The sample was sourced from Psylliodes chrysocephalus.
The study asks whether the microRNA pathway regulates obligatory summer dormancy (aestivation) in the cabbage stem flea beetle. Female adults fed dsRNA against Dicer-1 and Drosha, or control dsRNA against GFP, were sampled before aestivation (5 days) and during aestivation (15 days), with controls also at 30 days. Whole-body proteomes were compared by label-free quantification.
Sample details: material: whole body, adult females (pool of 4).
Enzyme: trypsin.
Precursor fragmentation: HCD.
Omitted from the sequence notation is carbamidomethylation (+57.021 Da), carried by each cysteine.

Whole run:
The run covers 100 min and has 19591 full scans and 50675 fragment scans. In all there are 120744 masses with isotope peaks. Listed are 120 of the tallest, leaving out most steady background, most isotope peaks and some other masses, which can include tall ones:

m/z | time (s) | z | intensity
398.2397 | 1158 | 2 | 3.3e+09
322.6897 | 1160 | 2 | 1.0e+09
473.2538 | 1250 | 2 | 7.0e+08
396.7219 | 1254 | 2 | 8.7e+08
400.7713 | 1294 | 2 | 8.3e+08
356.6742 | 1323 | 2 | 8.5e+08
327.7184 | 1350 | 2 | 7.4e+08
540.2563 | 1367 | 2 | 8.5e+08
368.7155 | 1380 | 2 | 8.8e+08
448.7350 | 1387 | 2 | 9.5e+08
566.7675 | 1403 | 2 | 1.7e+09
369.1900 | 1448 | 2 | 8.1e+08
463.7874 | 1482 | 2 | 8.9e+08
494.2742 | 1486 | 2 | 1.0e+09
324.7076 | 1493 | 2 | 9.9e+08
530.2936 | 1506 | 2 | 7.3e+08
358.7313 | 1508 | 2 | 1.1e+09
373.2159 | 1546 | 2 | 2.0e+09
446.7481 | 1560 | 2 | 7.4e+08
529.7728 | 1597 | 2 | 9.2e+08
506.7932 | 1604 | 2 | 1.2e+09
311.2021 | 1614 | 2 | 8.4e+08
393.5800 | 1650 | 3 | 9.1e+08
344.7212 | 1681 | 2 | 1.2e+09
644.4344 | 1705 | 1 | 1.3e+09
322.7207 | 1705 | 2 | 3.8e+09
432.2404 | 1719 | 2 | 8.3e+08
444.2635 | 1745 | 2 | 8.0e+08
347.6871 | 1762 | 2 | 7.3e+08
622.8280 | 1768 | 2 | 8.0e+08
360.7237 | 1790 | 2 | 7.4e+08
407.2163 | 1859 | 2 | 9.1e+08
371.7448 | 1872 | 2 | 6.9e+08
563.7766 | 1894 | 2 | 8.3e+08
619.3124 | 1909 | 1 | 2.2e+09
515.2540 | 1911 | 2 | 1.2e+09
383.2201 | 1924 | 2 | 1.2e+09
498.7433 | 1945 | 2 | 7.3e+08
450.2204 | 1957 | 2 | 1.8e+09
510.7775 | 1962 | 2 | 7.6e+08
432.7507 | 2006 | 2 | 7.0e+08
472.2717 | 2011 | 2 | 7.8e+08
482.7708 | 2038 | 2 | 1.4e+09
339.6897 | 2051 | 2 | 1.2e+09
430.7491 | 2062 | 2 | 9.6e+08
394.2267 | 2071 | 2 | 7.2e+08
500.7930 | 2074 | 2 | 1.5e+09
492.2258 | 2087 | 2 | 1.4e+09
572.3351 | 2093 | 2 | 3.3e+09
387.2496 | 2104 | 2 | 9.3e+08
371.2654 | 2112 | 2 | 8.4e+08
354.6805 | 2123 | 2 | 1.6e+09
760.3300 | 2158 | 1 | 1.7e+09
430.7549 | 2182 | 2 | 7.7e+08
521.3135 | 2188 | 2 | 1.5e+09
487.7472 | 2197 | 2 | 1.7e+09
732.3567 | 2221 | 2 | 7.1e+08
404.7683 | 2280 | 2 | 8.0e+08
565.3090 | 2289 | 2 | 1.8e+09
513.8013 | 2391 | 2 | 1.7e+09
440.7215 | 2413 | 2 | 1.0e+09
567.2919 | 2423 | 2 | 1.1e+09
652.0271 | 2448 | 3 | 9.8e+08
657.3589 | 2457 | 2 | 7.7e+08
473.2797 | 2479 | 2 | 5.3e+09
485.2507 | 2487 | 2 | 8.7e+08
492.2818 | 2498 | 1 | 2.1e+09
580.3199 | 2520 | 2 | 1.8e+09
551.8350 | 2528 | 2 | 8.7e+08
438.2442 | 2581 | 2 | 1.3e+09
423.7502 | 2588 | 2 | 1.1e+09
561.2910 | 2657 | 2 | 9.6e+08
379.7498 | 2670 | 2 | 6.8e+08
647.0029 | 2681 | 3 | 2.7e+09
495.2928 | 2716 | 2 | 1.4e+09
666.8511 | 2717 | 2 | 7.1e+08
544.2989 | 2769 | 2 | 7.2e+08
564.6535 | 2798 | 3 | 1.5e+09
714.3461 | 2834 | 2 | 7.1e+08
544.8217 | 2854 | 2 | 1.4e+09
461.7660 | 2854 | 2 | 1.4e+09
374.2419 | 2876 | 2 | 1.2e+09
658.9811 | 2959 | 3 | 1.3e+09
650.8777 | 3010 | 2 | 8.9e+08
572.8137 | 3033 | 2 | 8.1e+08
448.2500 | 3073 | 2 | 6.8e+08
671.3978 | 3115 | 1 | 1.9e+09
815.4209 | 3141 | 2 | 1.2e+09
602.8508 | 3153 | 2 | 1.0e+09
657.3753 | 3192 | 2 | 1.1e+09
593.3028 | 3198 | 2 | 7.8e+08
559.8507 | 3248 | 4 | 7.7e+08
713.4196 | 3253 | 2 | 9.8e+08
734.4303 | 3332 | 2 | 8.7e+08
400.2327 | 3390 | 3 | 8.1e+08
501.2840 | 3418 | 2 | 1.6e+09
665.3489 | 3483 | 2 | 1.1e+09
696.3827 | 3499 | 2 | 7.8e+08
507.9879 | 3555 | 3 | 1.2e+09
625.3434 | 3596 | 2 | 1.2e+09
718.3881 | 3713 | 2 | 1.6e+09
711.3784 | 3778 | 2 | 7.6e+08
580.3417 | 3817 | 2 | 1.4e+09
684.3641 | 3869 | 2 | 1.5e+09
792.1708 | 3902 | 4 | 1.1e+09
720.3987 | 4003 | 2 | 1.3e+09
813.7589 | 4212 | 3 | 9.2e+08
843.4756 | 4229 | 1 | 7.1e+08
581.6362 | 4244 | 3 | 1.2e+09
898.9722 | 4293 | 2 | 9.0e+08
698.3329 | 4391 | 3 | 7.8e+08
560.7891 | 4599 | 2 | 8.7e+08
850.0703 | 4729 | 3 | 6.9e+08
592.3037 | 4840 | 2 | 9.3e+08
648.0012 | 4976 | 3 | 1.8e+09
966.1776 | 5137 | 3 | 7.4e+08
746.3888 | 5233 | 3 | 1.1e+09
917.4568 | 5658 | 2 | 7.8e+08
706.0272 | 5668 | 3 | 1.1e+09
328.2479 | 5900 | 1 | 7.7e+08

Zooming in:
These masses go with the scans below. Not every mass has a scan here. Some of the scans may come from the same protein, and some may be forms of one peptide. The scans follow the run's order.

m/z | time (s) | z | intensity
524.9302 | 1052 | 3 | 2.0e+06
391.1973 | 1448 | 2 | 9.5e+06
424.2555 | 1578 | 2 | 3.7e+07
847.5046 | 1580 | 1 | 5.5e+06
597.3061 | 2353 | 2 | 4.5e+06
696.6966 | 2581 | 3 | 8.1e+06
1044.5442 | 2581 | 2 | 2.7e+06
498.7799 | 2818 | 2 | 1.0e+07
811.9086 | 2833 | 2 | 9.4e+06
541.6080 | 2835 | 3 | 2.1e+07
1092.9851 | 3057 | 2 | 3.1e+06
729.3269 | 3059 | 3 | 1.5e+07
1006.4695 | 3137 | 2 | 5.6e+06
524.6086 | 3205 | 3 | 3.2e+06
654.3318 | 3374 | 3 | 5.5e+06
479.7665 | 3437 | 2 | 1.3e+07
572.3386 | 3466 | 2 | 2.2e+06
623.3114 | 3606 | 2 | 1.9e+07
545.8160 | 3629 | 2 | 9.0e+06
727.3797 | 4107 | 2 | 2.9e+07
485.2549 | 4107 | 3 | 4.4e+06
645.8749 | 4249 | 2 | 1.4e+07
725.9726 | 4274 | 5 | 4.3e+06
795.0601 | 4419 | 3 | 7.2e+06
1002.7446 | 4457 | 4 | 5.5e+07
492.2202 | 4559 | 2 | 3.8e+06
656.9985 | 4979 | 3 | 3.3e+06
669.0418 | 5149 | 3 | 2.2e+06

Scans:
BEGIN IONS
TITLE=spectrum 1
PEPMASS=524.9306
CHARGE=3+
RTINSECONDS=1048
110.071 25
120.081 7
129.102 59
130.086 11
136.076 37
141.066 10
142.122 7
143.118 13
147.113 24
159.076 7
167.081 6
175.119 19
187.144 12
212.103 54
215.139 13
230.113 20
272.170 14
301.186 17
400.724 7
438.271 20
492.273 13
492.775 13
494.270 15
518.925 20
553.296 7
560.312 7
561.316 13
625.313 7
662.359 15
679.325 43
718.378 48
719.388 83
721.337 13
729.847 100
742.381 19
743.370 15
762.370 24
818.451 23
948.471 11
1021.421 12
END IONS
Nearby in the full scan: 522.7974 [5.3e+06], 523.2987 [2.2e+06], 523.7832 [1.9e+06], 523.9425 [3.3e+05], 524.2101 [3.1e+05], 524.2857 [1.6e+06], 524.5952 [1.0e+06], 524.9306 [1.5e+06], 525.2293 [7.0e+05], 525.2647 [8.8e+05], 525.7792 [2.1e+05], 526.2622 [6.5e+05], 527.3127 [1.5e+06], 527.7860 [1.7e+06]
Peak identities: 110.07 (imm H) | 175.12 (y1) | 494.27 (b5) | 518.93 (precursor-H2O^3+) | 625.31 (b6) | 762.37 (y6) | 948.47 (y8)
Candidate: HSVVAMSVDETNKR
Est. probability: 90%
Protein: FYVE-type domain-containing protein (PSYICH_LOCUS6084, A0A9P0CK12)

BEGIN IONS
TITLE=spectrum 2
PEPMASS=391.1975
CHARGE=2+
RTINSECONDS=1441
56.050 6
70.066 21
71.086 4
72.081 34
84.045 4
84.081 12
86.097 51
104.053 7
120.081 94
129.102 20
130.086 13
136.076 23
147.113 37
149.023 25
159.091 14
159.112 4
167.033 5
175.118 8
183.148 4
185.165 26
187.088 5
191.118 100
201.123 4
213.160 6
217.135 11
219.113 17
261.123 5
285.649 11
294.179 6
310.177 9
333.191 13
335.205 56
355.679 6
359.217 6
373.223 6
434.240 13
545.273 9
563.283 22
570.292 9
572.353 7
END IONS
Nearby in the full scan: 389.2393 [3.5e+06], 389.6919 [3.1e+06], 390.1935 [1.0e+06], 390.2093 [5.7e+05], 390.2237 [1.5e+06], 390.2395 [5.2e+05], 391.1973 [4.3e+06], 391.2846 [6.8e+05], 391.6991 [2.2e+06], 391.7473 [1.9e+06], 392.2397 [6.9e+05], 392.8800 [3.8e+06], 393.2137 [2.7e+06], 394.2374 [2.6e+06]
Peak identities: 70.07 (imm P) | 84.08 (imm K-NH3) | 120.08 (imm F) | 129.10 (y1-H2O) | 130.09 (y1-NH3) | 147.11 (y1) | 191.12 (a2) | 219.11 (b2) | 294.18 (y2) | 355.68 (y6^2+) | 373.22 (y3-H2O) | 545.27 (y5-H2O) | 563.28 (y5)
Candidate: AFDGPFK
Est. probability: 60%
Other contenders: none of these (prob. 40%)
Protein: Sema domain-containing protein (PSYICH_LOCUS4144, A0A9P0CJV2), if the peptide is right

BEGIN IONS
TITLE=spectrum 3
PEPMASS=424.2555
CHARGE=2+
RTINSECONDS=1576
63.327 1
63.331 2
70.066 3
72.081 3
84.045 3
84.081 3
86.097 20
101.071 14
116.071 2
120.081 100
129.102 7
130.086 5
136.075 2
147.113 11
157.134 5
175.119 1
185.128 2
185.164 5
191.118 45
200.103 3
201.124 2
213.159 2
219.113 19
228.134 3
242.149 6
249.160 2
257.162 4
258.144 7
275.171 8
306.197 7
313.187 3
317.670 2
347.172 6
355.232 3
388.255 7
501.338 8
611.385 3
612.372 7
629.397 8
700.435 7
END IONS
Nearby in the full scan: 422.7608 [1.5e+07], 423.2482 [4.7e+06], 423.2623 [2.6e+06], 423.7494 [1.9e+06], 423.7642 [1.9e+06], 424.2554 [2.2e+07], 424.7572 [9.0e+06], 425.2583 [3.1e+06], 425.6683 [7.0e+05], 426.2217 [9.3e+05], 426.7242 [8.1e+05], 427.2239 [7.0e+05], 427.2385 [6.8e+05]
Peak identities: 84.05 (imm Q-NH3) | 84.08 (imm K-NH3) | 86.10 (imm L/I) | 101.07 (imm Q) | 120.08 (imm F) | 129.10 (y1-H2O) | 130.09 (y1-NH3) | 147.11 (y1) | 191.12 (a2) | 200.10 (internal AQ) | 219.11 (b2) | 242.15 (internal QL) | 257.16 (y2-H2O) | 258.14 (y2-NH3) | 275.17 (y2) | 313.19 (internal AQL) | 347.17 (b3) | 355.23 (internal QLL) | 388.26 (y3) | 501.34 (y4) | 612.37 (y5-NH3) | 629.40 (y5) | 700.44 (y6)
Candidate: FAQLLQK
Est. probability: 99%
Protein: Mitochondrial import inner membrane translocase subunit (PSYICH_LOCUS1015, A0A9P0CFH7)

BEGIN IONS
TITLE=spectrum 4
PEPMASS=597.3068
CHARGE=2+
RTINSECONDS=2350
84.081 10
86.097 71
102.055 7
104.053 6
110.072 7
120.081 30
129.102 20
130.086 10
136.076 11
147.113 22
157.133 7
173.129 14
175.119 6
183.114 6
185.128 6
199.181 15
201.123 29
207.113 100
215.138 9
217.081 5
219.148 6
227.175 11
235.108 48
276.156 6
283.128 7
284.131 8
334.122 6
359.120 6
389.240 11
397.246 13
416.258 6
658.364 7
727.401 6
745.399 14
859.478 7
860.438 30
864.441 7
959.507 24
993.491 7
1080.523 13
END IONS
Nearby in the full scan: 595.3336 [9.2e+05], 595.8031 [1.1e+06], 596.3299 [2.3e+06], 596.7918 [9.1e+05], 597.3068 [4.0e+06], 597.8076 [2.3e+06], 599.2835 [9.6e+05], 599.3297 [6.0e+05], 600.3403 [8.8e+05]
Peak identities: 84.08 (imm K-NH3) | 86.10 (imm L/I) | 102.06 (imm E) | 120.08 (imm F) | 129.10 (y1-H2O) | 130.09 (y1-NH3) | 147.11 (y1) | 199.18 (internal II-CO) | 207.11 (a2) | 227.18 (internal II) | 235.11 (b2) | 276.16 (y2) | 359.12 (internal DQD) | 389.24 (y3) | 727.40 (y6-H2O) | 860.44 (y7) | 959.51 (y8)
Candidate: SFVDQDIIEK
Est. probability: 99%
Protein: Small ribosomal subunit protein uS9m (PSYICH_LOCUS9284, A0A9P0CYB0)

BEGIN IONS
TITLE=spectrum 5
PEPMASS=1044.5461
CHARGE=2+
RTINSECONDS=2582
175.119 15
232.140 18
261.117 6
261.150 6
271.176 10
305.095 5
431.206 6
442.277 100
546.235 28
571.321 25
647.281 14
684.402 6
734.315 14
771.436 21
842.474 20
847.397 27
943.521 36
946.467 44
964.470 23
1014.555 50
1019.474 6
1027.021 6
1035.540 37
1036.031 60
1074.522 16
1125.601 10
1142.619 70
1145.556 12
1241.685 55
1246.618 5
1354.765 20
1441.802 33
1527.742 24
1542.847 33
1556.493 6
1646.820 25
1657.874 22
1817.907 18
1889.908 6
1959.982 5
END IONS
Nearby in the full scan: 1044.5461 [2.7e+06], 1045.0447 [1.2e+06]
Peak identities: 175.12 (y1) | 232.14 (y2) | 271.18 (b3) | 431.21 (b4) | 442.28 (y4) | 546.24 (b5) | 571.32 (y5) | 647.28 (b6) | 684.40 (y6) | 734.32 (b7) | 771.44 (y7) | 842.47 (y8) | 847.40 (b8) | 943.52 (y9) | 946.47 (b9) | 1014.56 (y10) | 1035.54 (precursor-H2O^2+) | 1036.03 (precursor-NH3^2+) | 1074.52 (b10) | 1125.60 (y11-NH3) | 1142.62 (y11) | 1145.56 (b11) | 1241.69 (y12) | 1246.62 (b12) | 1354.77 (y13) | 1441.80 (y14) | 1542.85 (y15) | 1646.82 (b16) | 1657.87 (y16) | 1817.91 (y17) | 1959.98 (y19)
Candidate: KAACDTSLVQATASLEPIGR
Est. probability: 99%
Protein: Uncharacterized protein (PSYICH_LOCUS3173, A0A9P0G8V8)

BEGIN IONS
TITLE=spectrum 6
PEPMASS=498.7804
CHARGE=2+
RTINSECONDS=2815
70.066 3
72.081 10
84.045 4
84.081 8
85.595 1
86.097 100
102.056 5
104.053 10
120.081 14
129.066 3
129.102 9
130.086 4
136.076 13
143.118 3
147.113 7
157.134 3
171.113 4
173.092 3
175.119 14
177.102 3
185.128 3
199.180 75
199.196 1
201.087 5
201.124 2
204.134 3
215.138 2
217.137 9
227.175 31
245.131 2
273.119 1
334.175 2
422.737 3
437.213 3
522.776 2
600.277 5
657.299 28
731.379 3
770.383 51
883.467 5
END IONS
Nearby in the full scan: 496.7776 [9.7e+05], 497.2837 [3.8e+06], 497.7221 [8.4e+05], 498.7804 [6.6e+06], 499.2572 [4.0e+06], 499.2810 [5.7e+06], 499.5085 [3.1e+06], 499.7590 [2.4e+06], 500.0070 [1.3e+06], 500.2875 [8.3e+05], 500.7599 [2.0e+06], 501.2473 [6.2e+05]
Peak identities: 86.10 (imm L/I) | 120.08 (imm F) | 136.08 (imm Y) | 143.12 (internal IG-CO) | 171.11 (internal IG) | 175.12 (y1) | 199.18 (a2) | 227.18 (b2) | 273.12 (y2-NH3) | 334.18 (internal IGY) | 437.21 (y3) | 600.28 (y4) | 657.30 (y5) | 770.38 (y6) | 883.47 (y7)
Candidate: IIIGYFDR
Est. probability: 99%
Protein: Thioredoxin domain-containing protein (PSYICH_LOCUS3985, A0A9P0CIT8)

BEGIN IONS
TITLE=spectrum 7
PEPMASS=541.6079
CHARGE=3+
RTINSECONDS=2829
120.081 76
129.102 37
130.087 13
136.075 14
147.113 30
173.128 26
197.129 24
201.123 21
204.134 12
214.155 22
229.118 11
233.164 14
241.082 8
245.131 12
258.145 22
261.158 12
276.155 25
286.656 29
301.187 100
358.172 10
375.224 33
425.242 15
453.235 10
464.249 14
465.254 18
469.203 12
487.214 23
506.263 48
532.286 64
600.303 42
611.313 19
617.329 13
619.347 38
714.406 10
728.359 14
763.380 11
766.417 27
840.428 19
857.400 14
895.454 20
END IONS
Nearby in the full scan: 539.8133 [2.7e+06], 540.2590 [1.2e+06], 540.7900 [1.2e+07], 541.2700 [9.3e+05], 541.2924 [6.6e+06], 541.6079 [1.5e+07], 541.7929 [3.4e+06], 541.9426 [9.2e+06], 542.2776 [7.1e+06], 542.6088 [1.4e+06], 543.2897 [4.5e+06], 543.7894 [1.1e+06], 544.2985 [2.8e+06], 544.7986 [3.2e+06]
Peak identities: 120.08 (imm F) | 129.10 (y1-H2O) | 130.09 (y1-NH3) | 147.11 (y1) | 201.12 (internal VE-CO) | 229.12 (internal VE) | 233.16 (internal FL-CO) | 245.13 (internal LM) | 258.15 (y2-H2O) | 261.16 (internal FL) | 276.16 (y2) | 358.17 (b4) | 375.22 (y3) | 465.25 (y11^3+) | 469.20 (b5-H2O) | 487.21 (b5) | 506.26 (y4) | 600.30 (b6) | 619.35 (y5) | 728.36 (b7) | 766.42 (y6) | 857.40 (b8) | 895.45 (y7)
Candidate: GGDKELQEFLMVEK
Est. probability: 99%
Protein: Mitochondrial import inner membrane translocase subunit (PSYICH_LOCUS1015, A0A9P0CFH7)

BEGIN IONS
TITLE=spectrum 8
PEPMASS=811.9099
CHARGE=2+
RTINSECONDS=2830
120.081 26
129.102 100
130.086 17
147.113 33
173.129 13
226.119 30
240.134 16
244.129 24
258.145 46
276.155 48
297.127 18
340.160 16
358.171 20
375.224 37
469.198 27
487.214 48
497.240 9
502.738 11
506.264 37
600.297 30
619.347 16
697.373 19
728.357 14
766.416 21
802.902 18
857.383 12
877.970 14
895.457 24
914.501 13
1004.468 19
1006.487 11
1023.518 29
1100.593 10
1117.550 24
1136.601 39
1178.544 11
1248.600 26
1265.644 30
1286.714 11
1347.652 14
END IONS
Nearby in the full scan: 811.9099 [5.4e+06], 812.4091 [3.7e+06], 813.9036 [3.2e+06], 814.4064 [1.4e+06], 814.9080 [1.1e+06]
Same neutral mass as scan 7, at another charge and at about the same time. The peaks in common include that scan's b7, y1, y2, y3, y4, y5, y6 and y7.
Peak identities: 120.08 (imm F) | 129.10 (y1-H2O) | 130.09 (y1-NH3) | 147.11 (y1) | 244.13 (internal DK) | 258.15 (y2-H2O) | 276.16 (y2) | 340.16 (b4-H2O) | 358.17 (b4) | 375.22 (y3) | 487.21 (b5) | 502.74 (b9^2+) | 506.26 (y4) | 600.30 (b6) | 619.35 (y5) | 697.37 (y11^2+) | 728.36 (b7) | 766.42 (y6) | 802.90 (precursor-H2O^2+) | 895.46 (y7) | 1004.47 (b9) | 1006.49 (y8-NH3) | 1023.52 (y8) | 1117.55 (b10) | 1136.60 (y9) | 1248.60 (b11) | 1265.64 (y10) | 1347.65 (b12)
Candidate: GGDKELQEFLMVEK
Est. probability: 99%
Protein: Mitochondrial import inner membrane translocase subunit (PSYICH_LOCUS1015, A0A9P0CFH7)

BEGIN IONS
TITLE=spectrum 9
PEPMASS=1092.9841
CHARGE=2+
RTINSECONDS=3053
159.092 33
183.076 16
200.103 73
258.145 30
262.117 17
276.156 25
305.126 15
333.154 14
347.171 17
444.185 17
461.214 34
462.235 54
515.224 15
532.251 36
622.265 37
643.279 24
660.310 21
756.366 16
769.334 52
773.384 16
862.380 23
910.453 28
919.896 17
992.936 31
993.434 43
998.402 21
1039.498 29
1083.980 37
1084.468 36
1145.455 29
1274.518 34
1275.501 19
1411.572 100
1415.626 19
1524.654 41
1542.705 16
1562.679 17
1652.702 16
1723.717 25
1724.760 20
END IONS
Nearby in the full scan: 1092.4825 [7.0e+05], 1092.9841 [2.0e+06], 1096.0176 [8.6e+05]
Peak identities: 159.09 (imm W) | 183.08 (b2-NH3) | 200.10 (b2) | 258.15 (y2-H2O) | 262.12 (internal FN) | 276.16 (y2) | 333.15 (internal FNA) | 347.17 (b3) | 444.19 (b4-NH3) | 461.21 (b4) | 462.24 (y3) | 515.22 (b5-NH3) | 532.25 (b5) | 622.27 (y4) | 643.28 (b6-NH3) | 660.31 (b6) | 756.37 (b7-NH3) | 769.33 (y5) | 862.38 (y13^2+) | 910.45 (b8) | 992.94 (y15^2+) | 993.43 (y15^2+ M+1) | 998.40 (y7) | 1039.50 (b9) | 1274.52 (y9) | 1411.57 (y10) | 1415.63 (b12) | 1524.65 (y11) | 1652.70 (y12)
Candidate: AQFNAQIHEFNDFCWEK picked at isotope +1
Est. probability: 99%
Protein: Mitochondrial import inner membrane translocase subunit (PSYICH_LOCUS1015, A0A9P0CFH7)

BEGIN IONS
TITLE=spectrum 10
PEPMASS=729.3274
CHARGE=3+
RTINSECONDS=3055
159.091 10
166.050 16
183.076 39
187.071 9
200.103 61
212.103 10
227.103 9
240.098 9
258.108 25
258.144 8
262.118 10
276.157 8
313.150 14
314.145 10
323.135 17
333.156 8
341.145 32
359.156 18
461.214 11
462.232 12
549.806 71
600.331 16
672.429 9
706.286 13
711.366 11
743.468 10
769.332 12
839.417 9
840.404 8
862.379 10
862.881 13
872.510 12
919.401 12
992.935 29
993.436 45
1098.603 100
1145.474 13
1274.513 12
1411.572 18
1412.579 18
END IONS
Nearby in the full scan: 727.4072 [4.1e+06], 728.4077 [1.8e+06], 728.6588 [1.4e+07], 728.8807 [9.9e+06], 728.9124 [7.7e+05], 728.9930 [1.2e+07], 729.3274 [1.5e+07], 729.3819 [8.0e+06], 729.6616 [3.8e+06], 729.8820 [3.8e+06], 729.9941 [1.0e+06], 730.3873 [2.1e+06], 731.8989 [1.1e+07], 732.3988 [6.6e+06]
Peak identities: 159.09 (imm W) | 183.08 (b2-NH3) | 200.10 (b2) | 258.14 (y2-H2O) | 276.16 (y2) | 314.15 (internal NAQ) | 333.16 (internal FNA) | 461.21 (b4) | 462.23 (y3) | 706.29 (y10^2+) | 769.33 (y5) | 862.38 (y13^2+) | 862.88 (y13^2+ M+1) | 919.40 (y14^2+) | 992.94 (y15^2+) | 993.44 (y15^2+ M+1) | 1145.47 (y8) | 1274.51 (y9) | 1411.57 (y10) | 1412.58 (y10 M+1)
Candidate: AQFNAQIHEFNDFCWEK picked at isotope +2
Est. probability: 99%
Protein: Mitochondrial import inner membrane translocase subunit (PSYICH_LOCUS1015, A0A9P0CFH7)

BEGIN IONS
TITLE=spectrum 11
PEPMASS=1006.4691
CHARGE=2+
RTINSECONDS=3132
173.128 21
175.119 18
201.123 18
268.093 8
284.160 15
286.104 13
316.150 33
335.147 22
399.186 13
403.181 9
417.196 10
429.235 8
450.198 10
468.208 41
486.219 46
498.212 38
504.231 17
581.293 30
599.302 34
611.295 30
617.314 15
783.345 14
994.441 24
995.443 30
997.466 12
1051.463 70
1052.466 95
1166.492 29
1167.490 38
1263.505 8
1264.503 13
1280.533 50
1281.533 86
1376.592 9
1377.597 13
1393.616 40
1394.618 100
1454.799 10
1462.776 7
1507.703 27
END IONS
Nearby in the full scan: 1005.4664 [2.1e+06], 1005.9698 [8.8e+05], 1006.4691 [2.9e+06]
Peak identities: none
Candidate: not identified

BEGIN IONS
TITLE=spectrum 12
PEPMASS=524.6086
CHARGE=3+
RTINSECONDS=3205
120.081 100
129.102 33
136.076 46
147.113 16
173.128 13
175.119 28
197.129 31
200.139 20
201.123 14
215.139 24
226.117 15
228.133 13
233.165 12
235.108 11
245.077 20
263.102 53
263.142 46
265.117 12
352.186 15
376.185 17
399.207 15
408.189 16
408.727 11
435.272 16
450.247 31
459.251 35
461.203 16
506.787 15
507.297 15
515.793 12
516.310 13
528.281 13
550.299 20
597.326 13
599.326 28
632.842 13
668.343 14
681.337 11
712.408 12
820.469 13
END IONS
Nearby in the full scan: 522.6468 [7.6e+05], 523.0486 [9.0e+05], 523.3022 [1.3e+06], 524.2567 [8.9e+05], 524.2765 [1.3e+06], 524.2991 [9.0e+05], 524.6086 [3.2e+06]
Peak identities: 120.08 (imm F) | 129.10 (y1-H2O) | 147.11 (y1) | 399.21 (y6-H2O^2+) | 408.19 (y3) | 528.28 (b5) | 668.34 (y5)
Candidate: KGNLDLGGFFLTCK picked at isotope +2
Est. probability: 65%
Other contenders: none of these (prob. 35%)
Protein: Ku70/Ku80 N-terminal alpha/beta domain-containing protein (PSYICH_LOCUS2749, A0A9P0G3W2), if the peptide is right

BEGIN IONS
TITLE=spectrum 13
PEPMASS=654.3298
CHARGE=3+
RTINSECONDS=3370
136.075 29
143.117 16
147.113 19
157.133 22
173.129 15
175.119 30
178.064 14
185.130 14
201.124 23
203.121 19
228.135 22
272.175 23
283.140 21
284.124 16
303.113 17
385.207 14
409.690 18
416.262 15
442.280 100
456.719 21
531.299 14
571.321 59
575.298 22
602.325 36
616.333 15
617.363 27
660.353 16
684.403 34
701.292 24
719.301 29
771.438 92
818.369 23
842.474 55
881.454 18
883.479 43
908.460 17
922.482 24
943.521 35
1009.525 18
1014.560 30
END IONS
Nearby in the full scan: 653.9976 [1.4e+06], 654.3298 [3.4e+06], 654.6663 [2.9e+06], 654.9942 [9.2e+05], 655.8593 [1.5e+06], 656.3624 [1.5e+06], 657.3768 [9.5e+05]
Peak identities: 173.13 (internal SL-CO) | 175.12 (y1) | 201.12 (internal SL) | 228.14 (internal VQ) | 303.11 (b3) | 442.28 (y4) | 571.32 (y5) | 684.40 (y6) | 701.29 (b7-H2O) | 719.30 (b7) | 771.44 (y7) | 818.37 (b8) | 842.47 (y8) | 943.52 (y9) | 1014.56 (y10)
Candidate: AACDTSLVQATASLEPIGR picked at isotope +1
Est. probability: 95%
Protein: Uncharacterized protein (PSYICH_LOCUS3173, A0A9P0G8V8)

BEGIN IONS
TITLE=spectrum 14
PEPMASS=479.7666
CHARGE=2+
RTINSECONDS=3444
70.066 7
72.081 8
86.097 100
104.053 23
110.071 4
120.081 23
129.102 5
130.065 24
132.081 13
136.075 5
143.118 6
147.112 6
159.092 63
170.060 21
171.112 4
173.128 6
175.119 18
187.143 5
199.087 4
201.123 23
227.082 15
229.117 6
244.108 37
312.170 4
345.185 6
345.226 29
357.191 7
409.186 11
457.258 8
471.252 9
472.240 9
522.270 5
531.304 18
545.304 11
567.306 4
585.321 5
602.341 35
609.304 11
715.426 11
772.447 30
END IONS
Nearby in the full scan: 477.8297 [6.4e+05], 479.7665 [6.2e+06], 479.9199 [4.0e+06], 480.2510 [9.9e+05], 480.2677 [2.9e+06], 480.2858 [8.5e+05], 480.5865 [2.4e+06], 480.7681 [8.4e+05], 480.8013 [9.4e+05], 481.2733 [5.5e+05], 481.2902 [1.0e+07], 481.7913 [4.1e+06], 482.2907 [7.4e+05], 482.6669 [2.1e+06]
Peak identities: 86.10 (imm L/I) | 143.12 (internal GI-CO) | 159.09 (imm W) | 171.11 (internal GI) | 175.12 (y1) | 244.11 (b2) | 345.23 (y3) | 357.19 (b3) | 471.25 (precursor-NH3^2+) | 531.30 (y4) | 602.34 (y5) | 715.43 (y6) | 772.45 (y7)
Candidate: WGIAWGLR
Est. probability: 99%
Protein: Small ribosomal subunit protein uS9m (PSYICH_LOCUS9284, A0A9P0CYB0)

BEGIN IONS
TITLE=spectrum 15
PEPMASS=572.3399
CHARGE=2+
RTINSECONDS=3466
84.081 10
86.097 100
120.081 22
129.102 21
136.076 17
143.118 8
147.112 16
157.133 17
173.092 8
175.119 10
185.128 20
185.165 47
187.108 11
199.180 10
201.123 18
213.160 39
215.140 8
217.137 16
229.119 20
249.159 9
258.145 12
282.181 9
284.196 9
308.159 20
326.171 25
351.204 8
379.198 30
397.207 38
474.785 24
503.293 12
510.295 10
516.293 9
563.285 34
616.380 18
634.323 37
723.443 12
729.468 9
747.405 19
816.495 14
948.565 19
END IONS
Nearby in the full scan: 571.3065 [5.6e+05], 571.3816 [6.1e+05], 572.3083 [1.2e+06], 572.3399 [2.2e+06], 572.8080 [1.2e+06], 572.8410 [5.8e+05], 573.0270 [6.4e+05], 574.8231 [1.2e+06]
Peak identities: 86.10 (imm L/I) | 175.12 (y1) | 201.12 (a2) | 229.12 (b2) | 397.21 (b4-H2O) | 503.29 (y4) | 510.30 (b5-H2O) | 616.38 (y5) | 729.47 (y6) | 816.50 (y7)
Candidate: IDVSLLITNR
Est. probability: 99%
Protein: Mitochondrial import inner membrane translocase subunit (PSYICH_LOCUS1015, A0A9P0CFH7)

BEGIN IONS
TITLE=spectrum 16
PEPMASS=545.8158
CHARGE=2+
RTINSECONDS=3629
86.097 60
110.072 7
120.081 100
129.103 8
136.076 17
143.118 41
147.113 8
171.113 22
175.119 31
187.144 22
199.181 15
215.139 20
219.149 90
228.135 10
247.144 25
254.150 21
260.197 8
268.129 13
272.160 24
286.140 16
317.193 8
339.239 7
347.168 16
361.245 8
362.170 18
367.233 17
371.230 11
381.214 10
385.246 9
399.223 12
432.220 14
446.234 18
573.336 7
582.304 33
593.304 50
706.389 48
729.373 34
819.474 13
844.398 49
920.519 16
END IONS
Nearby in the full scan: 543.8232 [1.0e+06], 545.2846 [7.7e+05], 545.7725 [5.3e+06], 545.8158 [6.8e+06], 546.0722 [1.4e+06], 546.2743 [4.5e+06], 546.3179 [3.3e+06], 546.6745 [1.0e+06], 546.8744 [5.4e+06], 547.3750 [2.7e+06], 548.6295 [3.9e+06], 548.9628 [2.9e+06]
Peak identities: 86.10 (imm L/I) | 120.08 (imm F) | 143.12 (a2) | 171.11 (b2) | 175.12 (y1) | 187.14 (internal IT-CO) | 215.14 (internal IT) | 254.15 (b3-H2O) | 272.16 (b3) | 347.17 (y3) | 367.23 (b4-H2O) | 385.25 (b4) | 446.23 (y4) | 593.30 (y5) | 706.39 (y6) | 819.47 (y7) | 920.52 (y8)
Candidate: GITLLFVGDR
Est. probability: 99%
Protein: Ku70/Ku80 N-terminal alpha/beta domain-containing protein (PSYICH_LOCUS2749, A0A9P0G3W2)
Probably mixed in: FVDFPFYR [z=2] - 247.14 (b2) | 362.17 (b3) | 582.30 (y4) | 729.37 (y5) | 844.40 (y6)

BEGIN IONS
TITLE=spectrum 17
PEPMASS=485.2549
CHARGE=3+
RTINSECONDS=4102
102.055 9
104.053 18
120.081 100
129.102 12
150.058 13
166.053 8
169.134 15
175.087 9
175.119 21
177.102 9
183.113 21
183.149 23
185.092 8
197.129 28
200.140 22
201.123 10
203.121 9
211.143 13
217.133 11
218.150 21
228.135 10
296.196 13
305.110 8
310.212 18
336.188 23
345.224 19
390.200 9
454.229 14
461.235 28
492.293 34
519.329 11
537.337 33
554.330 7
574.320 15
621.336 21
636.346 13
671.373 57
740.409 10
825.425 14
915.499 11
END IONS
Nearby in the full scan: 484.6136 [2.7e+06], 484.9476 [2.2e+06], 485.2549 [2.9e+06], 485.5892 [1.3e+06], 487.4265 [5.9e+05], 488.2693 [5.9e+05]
Peak identities: 102.06 (imm E) | 104.05 (imm M) | 120.08 (imm F) | 175.12 (y1) | 183.11 (b2-H2O) | 201.12 (b2) | 296.20 (b3-H2O) | 345.22 (y3) | 492.29 (y4) | 621.34 (y5) | 825.43 (y7)
Candidate: VTIPSMGFEFAVR
Est. probability: 99%
Protein: FYVE-type domain-containing protein (PSYICH_LOCUS6084, A0A9P0CK12)
Probably mixed in: QVPVLPFPLAGDAK [z=3] - 218.15 (y2) | 228.14 (b2) | 390.20 (y4) | 461.24 (y5) | 537.34 (b5) | 574.32 (y6) | 671.37 (y7) | 915.50 (y9)

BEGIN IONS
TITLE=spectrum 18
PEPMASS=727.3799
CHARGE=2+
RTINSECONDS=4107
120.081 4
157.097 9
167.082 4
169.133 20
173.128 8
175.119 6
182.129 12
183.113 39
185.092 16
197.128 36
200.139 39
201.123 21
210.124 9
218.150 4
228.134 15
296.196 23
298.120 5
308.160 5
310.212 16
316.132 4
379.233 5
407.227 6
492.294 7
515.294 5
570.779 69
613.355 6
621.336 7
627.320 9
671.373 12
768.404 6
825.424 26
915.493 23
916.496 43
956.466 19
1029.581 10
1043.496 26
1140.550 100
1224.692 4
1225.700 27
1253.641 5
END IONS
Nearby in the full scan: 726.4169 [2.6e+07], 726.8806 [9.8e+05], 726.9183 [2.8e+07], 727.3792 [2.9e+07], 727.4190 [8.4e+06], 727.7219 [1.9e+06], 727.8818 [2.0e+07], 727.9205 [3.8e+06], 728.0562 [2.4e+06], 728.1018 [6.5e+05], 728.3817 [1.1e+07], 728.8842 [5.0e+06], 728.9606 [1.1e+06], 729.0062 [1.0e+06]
Same neutral mass as scan 17, in a different charge state and at about the same time. The peaks in common include scan 17's b2, y1, y4, y5 and y7.
Peak identities: 120.08 (imm F) | 157.10 (internal PS-CO) | 167.08 (internal PS-H2O) | 173.13 (a2) | 175.12 (y1) | 183.11 (b2-H2O) | 185.09 (internal PS) | 201.12 (b2) | 296.20 (b3-H2O) | 298.12 (internal PSM-H2O) | 316.13 (internal PSM) | 492.29 (y4) | 570.78 (y10^2+) | 621.34 (y5) | 627.32 (y11^2+) | 768.40 (y6) | 825.42 (y7) | 956.47 (y8) | 1043.50 (y9) | 1140.55 (y10) | 1253.64 (y11)
Candidate: VTIPSMGFEFAVR
Est. probability: 99%
Protein: FYVE-type domain-containing protein (PSYICH_LOCUS6084, A0A9P0CK12)

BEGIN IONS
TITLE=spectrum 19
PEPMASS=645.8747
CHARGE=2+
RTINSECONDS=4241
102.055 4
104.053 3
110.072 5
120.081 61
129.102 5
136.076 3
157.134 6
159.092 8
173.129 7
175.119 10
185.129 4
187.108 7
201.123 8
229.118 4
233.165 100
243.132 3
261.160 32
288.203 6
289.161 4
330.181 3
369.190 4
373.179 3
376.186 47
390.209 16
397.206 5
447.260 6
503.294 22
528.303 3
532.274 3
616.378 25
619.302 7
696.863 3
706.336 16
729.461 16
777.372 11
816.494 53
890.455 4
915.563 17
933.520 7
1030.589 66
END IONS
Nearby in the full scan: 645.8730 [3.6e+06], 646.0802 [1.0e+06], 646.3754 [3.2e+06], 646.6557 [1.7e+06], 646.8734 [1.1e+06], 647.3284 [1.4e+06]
Compared with scan 15, this peptide measures about 147.07 Da heavier. Shared peaks include scan 15's y1, y4, y5, y6 and y7. Moved by the same mass: scan 15's b2 to 376.19 (b3 here).
Peak identities: 120.08 (imm F) | 173.13 (internal SL-CO) | 175.12 (y1) | 187.11 (internal VS) | 201.12 (internal SL) | 229.12 (internal ID) | 233.17 (a2) | 261.16 (b2) | 289.16 (y2) | 373.18 (y3-NH3) | 376.19 (b3) | 390.21 (y3) | 503.29 (y4) | 616.38 (y5) | 729.46 (y6) | 816.49 (y7) | 915.56 (y8) | 1030.59 (y9)
Candidate: FIDVSLLITNR
Est. probability: 99%
Protein: Mitochondrial import inner membrane translocase subunit (PSYICH_LOCUS1015, A0A9P0CFH7)

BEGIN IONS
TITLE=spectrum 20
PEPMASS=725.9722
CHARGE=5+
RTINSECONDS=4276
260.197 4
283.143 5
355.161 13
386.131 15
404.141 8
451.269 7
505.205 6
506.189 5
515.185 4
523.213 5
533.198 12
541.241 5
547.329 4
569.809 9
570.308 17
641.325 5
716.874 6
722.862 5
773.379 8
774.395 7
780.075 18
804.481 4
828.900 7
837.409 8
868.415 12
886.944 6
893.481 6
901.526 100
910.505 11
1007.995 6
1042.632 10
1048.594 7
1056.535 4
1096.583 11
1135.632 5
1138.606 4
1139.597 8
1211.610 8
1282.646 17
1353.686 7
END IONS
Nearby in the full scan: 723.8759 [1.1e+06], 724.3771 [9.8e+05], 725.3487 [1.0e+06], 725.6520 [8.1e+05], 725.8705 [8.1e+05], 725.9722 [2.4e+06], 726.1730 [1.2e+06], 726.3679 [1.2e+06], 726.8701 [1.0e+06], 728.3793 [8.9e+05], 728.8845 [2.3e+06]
Peak identities: 641.33 (y12^2+) | 722.86 (y13^2+) | 773.38 (y14^2+) | 780.08 (y21^3+) | 828.90 (y15-NH3^2+) | 837.41 (y15^2+) | 868.42 (y8) | 886.94 (y16^2+) | 893.48 (b7) | 1008.00 (y18^2+) | 1056.54 (b8)
Candidate: IKDFIFEYTEPLLNQVQTYDAVKPHIDSDGK picked at isotope +2
Est. probability: 90%
Protein: Small ribosomal subunit protein uS9m (PSYICH_LOCUS9284, A0A9P0CYB0)

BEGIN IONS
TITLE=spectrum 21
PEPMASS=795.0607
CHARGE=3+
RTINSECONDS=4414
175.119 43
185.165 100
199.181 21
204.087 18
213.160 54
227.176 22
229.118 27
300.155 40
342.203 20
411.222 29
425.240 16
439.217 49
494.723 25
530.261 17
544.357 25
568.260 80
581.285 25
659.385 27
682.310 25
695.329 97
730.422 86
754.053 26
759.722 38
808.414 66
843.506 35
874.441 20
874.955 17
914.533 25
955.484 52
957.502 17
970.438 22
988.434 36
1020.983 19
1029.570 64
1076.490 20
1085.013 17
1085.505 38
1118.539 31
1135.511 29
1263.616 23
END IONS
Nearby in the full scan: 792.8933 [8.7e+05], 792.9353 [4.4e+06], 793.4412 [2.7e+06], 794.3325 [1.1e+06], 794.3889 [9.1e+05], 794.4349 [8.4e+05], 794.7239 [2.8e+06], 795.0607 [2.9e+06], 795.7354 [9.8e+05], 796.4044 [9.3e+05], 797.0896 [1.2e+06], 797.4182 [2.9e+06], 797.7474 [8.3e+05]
Peak identities: 175.12 (y1) | 185.17 (a2) | 213.16 (b2) | 342.20 (b3) | 425.24 (b4-H2O) | 581.29 (y4) | 695.33 (y5) | 808.41 (y6) | 955.48 (y7) | 1076.49 (y17-NH3^2+) | 1085.01 (y17^2+) | 1085.51 (y17^2+ M+1) | 1118.54 (y8) | 1263.62 (b11)
Candidate: LVETIGDKDYEYFINCFVR picked at isotope +2
Est. probability: 90%
Protein: Small ribosomal subunit protein uS9m (PSYICH_LOCUS9284, A0A9P0CYB0)

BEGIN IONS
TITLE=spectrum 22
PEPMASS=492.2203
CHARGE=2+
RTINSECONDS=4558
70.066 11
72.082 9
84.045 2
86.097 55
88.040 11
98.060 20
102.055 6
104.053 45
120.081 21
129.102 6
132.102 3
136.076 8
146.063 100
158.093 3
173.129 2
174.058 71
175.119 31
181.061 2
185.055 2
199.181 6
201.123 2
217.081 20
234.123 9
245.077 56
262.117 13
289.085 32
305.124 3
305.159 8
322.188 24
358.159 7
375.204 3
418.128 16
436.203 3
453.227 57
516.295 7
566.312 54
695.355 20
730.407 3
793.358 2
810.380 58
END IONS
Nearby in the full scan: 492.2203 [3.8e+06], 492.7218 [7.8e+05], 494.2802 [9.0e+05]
Peak identities: 84.05 (imm E-H2O) | 86.10 (imm L/I) | 88.04 (imm D) | 102.06 (imm E) | 104.05 (imm M) | 120.08 (imm F) | 146.06 (a1) | 158.09 (y1-NH3) | 174.06 (b1) | 175.12 (y1) | 217.08 (internal DE-CO) | 245.08 (internal DE) | 289.09 (b2) | 305.16 (y2-NH3) | 322.19 (y2) | 358.16 (internal DEL) | 418.13 (b3) | 436.20 (y3-NH3) | 453.23 (y3) | 566.31 (y4) | 695.36 (y5) | 793.36 (y6-NH3) | 810.38 (y6)
Candidate: [Acetyl]-MDELMFR
Est. probability: 99%
Protein: Enoyl reductase (ER) domain-containing protein (PSYICH_LOCUS11760, A0A9P0D4U2)

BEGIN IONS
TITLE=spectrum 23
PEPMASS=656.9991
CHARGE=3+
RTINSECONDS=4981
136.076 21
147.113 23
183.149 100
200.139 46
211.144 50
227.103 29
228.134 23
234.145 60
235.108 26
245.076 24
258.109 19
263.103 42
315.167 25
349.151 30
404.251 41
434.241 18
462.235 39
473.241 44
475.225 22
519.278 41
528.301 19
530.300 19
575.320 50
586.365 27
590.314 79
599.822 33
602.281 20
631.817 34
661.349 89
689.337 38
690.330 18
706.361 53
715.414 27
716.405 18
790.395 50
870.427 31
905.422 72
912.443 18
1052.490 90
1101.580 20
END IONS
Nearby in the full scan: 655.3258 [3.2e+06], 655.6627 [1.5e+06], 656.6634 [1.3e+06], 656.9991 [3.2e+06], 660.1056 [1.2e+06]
Peak identities: 147.11 (y1) | 183.15 (internal PI-CO) | 200.14 (internal NL-CO) | 211.14 (internal PI) | 228.13 (internal NL) | 234.15 (y2) | 235.11 (b2) | 245.08 (internal DE) | 258.11 (internal AAD) | 263.10 (internal FD) | 315.17 (internal SNL) | 349.15 (b3) | 404.25 (y4) | 434.24 (a4) | 462.24 (b4) | 473.24 (internal PIFD) | 519.28 (y5) | 575.32 (b5) | 590.31 (y6) | 602.28 (internal PIFDE) | 631.82 (y12^2+) | 661.35 (y7) | 689.34 (b6-NH3) | 706.36 (b6) | 790.40 (y8) | 905.42 (y9) | 1052.49 (y10)
Candidate: FSNLLMPIFDEAADAVSK picked at isotope +1
Est. probability: 99%
Protein: Thioredoxin domain-containing protein (PSYICH_LOCUS3985, A0A9P0CIT8)

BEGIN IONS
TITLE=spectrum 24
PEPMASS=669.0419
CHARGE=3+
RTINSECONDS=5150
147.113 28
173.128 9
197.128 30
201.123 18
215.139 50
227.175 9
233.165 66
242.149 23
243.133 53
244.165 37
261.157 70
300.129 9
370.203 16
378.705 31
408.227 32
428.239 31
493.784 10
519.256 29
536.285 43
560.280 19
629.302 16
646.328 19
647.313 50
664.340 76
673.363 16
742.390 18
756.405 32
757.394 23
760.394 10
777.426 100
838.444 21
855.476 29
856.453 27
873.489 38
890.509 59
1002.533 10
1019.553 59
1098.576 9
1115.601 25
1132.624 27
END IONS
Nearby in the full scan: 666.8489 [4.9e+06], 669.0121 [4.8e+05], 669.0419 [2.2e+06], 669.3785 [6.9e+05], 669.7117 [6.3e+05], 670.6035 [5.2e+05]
Peak identities: 147.11 (y1) | 173.13 (internal TV-CO) | 197.13 (internal LT-H2O) | 201.12 (internal TV) | 215.14 (internal LT) | 227.18 (internal IL) | 233.17 (a2) | 242.15 (internal LQ) | 243.13 (internal LE) | 261.16 (b2) | 300.13 (internal ANN) | 408.23 (y3) | 519.26 (y4-NH3) | 536.29 (y4) | 560.28 (b5) | 647.31 (y5-NH3) | 664.34 (y5) | 673.36 (b6) | 756.41 (b7-H2O) | 757.39 (b7-NH3) | 760.39 (y6-NH3) | 777.43 (y6) | 855.48 (b8-H2O) | 856.45 (b8-NH3) | 873.49 (b8) | 890.51 (y7) | 1002.53 (y8-NH3) | 1019.55 (y8) | 1098.58 (b10-NH3) | 1115.60 (b10) | 1132.62 (y9)
Candidate: FLANNLTVLEILQQFNK
Est. probability: 99%
Protein: Large ribosomal subunit protein mL53 (PSYICH_LOCUS3915, A0A9P0CMR7)

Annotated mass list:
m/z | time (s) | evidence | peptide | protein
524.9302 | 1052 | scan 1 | HSVVAMSVDETNKR | FYVE-type domain-containing protein (A0A9P0CK12)
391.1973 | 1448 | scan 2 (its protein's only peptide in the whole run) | AFDGPFK (uncertain) | Sema domain-containing protein (A0A9P0CJV2), if the peptide is right (rests on one peptide)
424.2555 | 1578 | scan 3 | FAQLLQK | Mitochondrial import inner membrane translocase subunit (A0A9P0CFH7)
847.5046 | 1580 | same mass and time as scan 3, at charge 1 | FAQLLQK | Mitochondrial import inner membrane translocase subunit (A0A9P0CFH7)
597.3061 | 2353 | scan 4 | SFVDQDIIEK | Small ribosomal subunit protein uS9m (A0A9P0CYB0)
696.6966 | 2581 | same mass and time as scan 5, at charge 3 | KAACDTSLVQATASLEPIGR | Uncharacterized protein (A0A9P0G8V8)
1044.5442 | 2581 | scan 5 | KAACDTSLVQATASLEPIGR | Uncharacterized protein (A0A9P0G8V8)
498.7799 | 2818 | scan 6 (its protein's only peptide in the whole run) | IIIGYFDR | Thioredoxin domain-containing protein (A0A9P0CIT8) (rests on one peptide)
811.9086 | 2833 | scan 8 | GGDKELQEFLMVEK | Mitochondrial import inner membrane translocase subunit (A0A9P0CFH7)
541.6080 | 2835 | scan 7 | GGDKELQEFLMVEK | Mitochondrial import inner membrane translocase subunit (A0A9P0CFH7)
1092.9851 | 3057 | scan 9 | AQFNAQIHEFNDFCWEK picked at isotope +1 | Mitochondrial import inner membrane translocase subunit (A0A9P0CFH7)
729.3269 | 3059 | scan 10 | AQFNAQIHEFNDFCWEK picked at isotope +2 | Mitochondrial import inner membrane translocase subunit (A0A9P0CFH7)
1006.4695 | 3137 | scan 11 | unknown | -
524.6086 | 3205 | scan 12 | KGNLDLGGFFLTCK picked at isotope +2 (uncertain) | Ku70/Ku80 N-terminal alpha/beta domain-containing protein (A0A9P0G3W2), if the peptide is right
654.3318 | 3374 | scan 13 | AACDTSLVQATASLEPIGR picked at isotope +1 | Uncharacterized protein (A0A9P0G8V8)
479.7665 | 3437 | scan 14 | WGIAWGLR | Small ribosomal subunit protein uS9m (A0A9P0CYB0)
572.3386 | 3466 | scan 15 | IDVSLLITNR | Mitochondrial import inner membrane translocase subunit (A0A9P0CFH7)
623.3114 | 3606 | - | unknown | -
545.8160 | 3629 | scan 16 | GITLLFVGDR | Ku70/Ku80 N-terminal alpha/beta domain-containing protein (A0A9P0G3W2)
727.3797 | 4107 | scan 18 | VTIPSMGFEFAVR | FYVE-type domain-containing protein (A0A9P0CK12)
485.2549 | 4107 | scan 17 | VTIPSMGFEFAVR | FYVE-type domain-containing protein (A0A9P0CK12)
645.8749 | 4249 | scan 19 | FIDVSLLITNR | Mitochondrial import inner membrane translocase subunit (A0A9P0CFH7)
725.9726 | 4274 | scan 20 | IKDFIFEYTEPLLNQVQTYDAVKPHIDSDGK picked at isotope +2 | Small ribosomal subunit protein uS9m (A0A9P0CYB0)
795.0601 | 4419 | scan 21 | LVETIGDKDYEYFINCFVR picked at isotope +2 | Small ribosomal subunit protein uS9m (A0A9P0CYB0)
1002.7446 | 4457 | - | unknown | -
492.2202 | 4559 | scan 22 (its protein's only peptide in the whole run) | [Acetyl]-MDELMFR | Enoyl reductase (ER) domain-containing protein (A0A9P0D4U2) (rests on one peptide)
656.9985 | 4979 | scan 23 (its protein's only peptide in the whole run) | FSNLLMPIFDEAADAVSK picked at isotope +1 | Thioredoxin domain-containing protein (A0A9P0CIT8) (rests on one peptide)
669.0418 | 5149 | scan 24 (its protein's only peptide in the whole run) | FLANNLTVLEILQQFNK | Large ribosomal subunit protein mL53 (A0A9P0CMR7) (rests on one peptide)

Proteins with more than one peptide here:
- Scans 1, 17 and 18: 2 peptides of FYVE-type domain-containing protein (PSYICH_LOCUS6084, A0A9P0CK12). These scans cover residues 337-349 and 374-387 of its 406 residues.
- Scans 3, 7, 8, 9, 10, 15 and 19: 5 peptides of Mitochondrial import inner membrane translocase subunit (PSYICH_LOCUS1015, A0A9P0CFH7). These scans cover residues 15-28, 31-47 and 71-88 of its 92 residues.
- Scans 4, 14, 20 and 21: 4 peptides of Small ribosomal subunit protein uS9m (PSYICH_LOCUS9284, A0A9P0CYB0). These scans cover residues 203-221, 231-261 and 340-357 of its 390 residues.
- Scans 5 and 13: 2 peptides of Uncharacterized protein (PSYICH_LOCUS3173, A0A9P0G8V8). These scans cover residues 23-42 of its 340 residues.
- Scans 6 and 23: 2 peptides of Thioredoxin domain-containing protein (PSYICH_LOCUS3985, A0A9P0CIT8). These scans cover residues 61-78 and 163-170 of its 405 residues.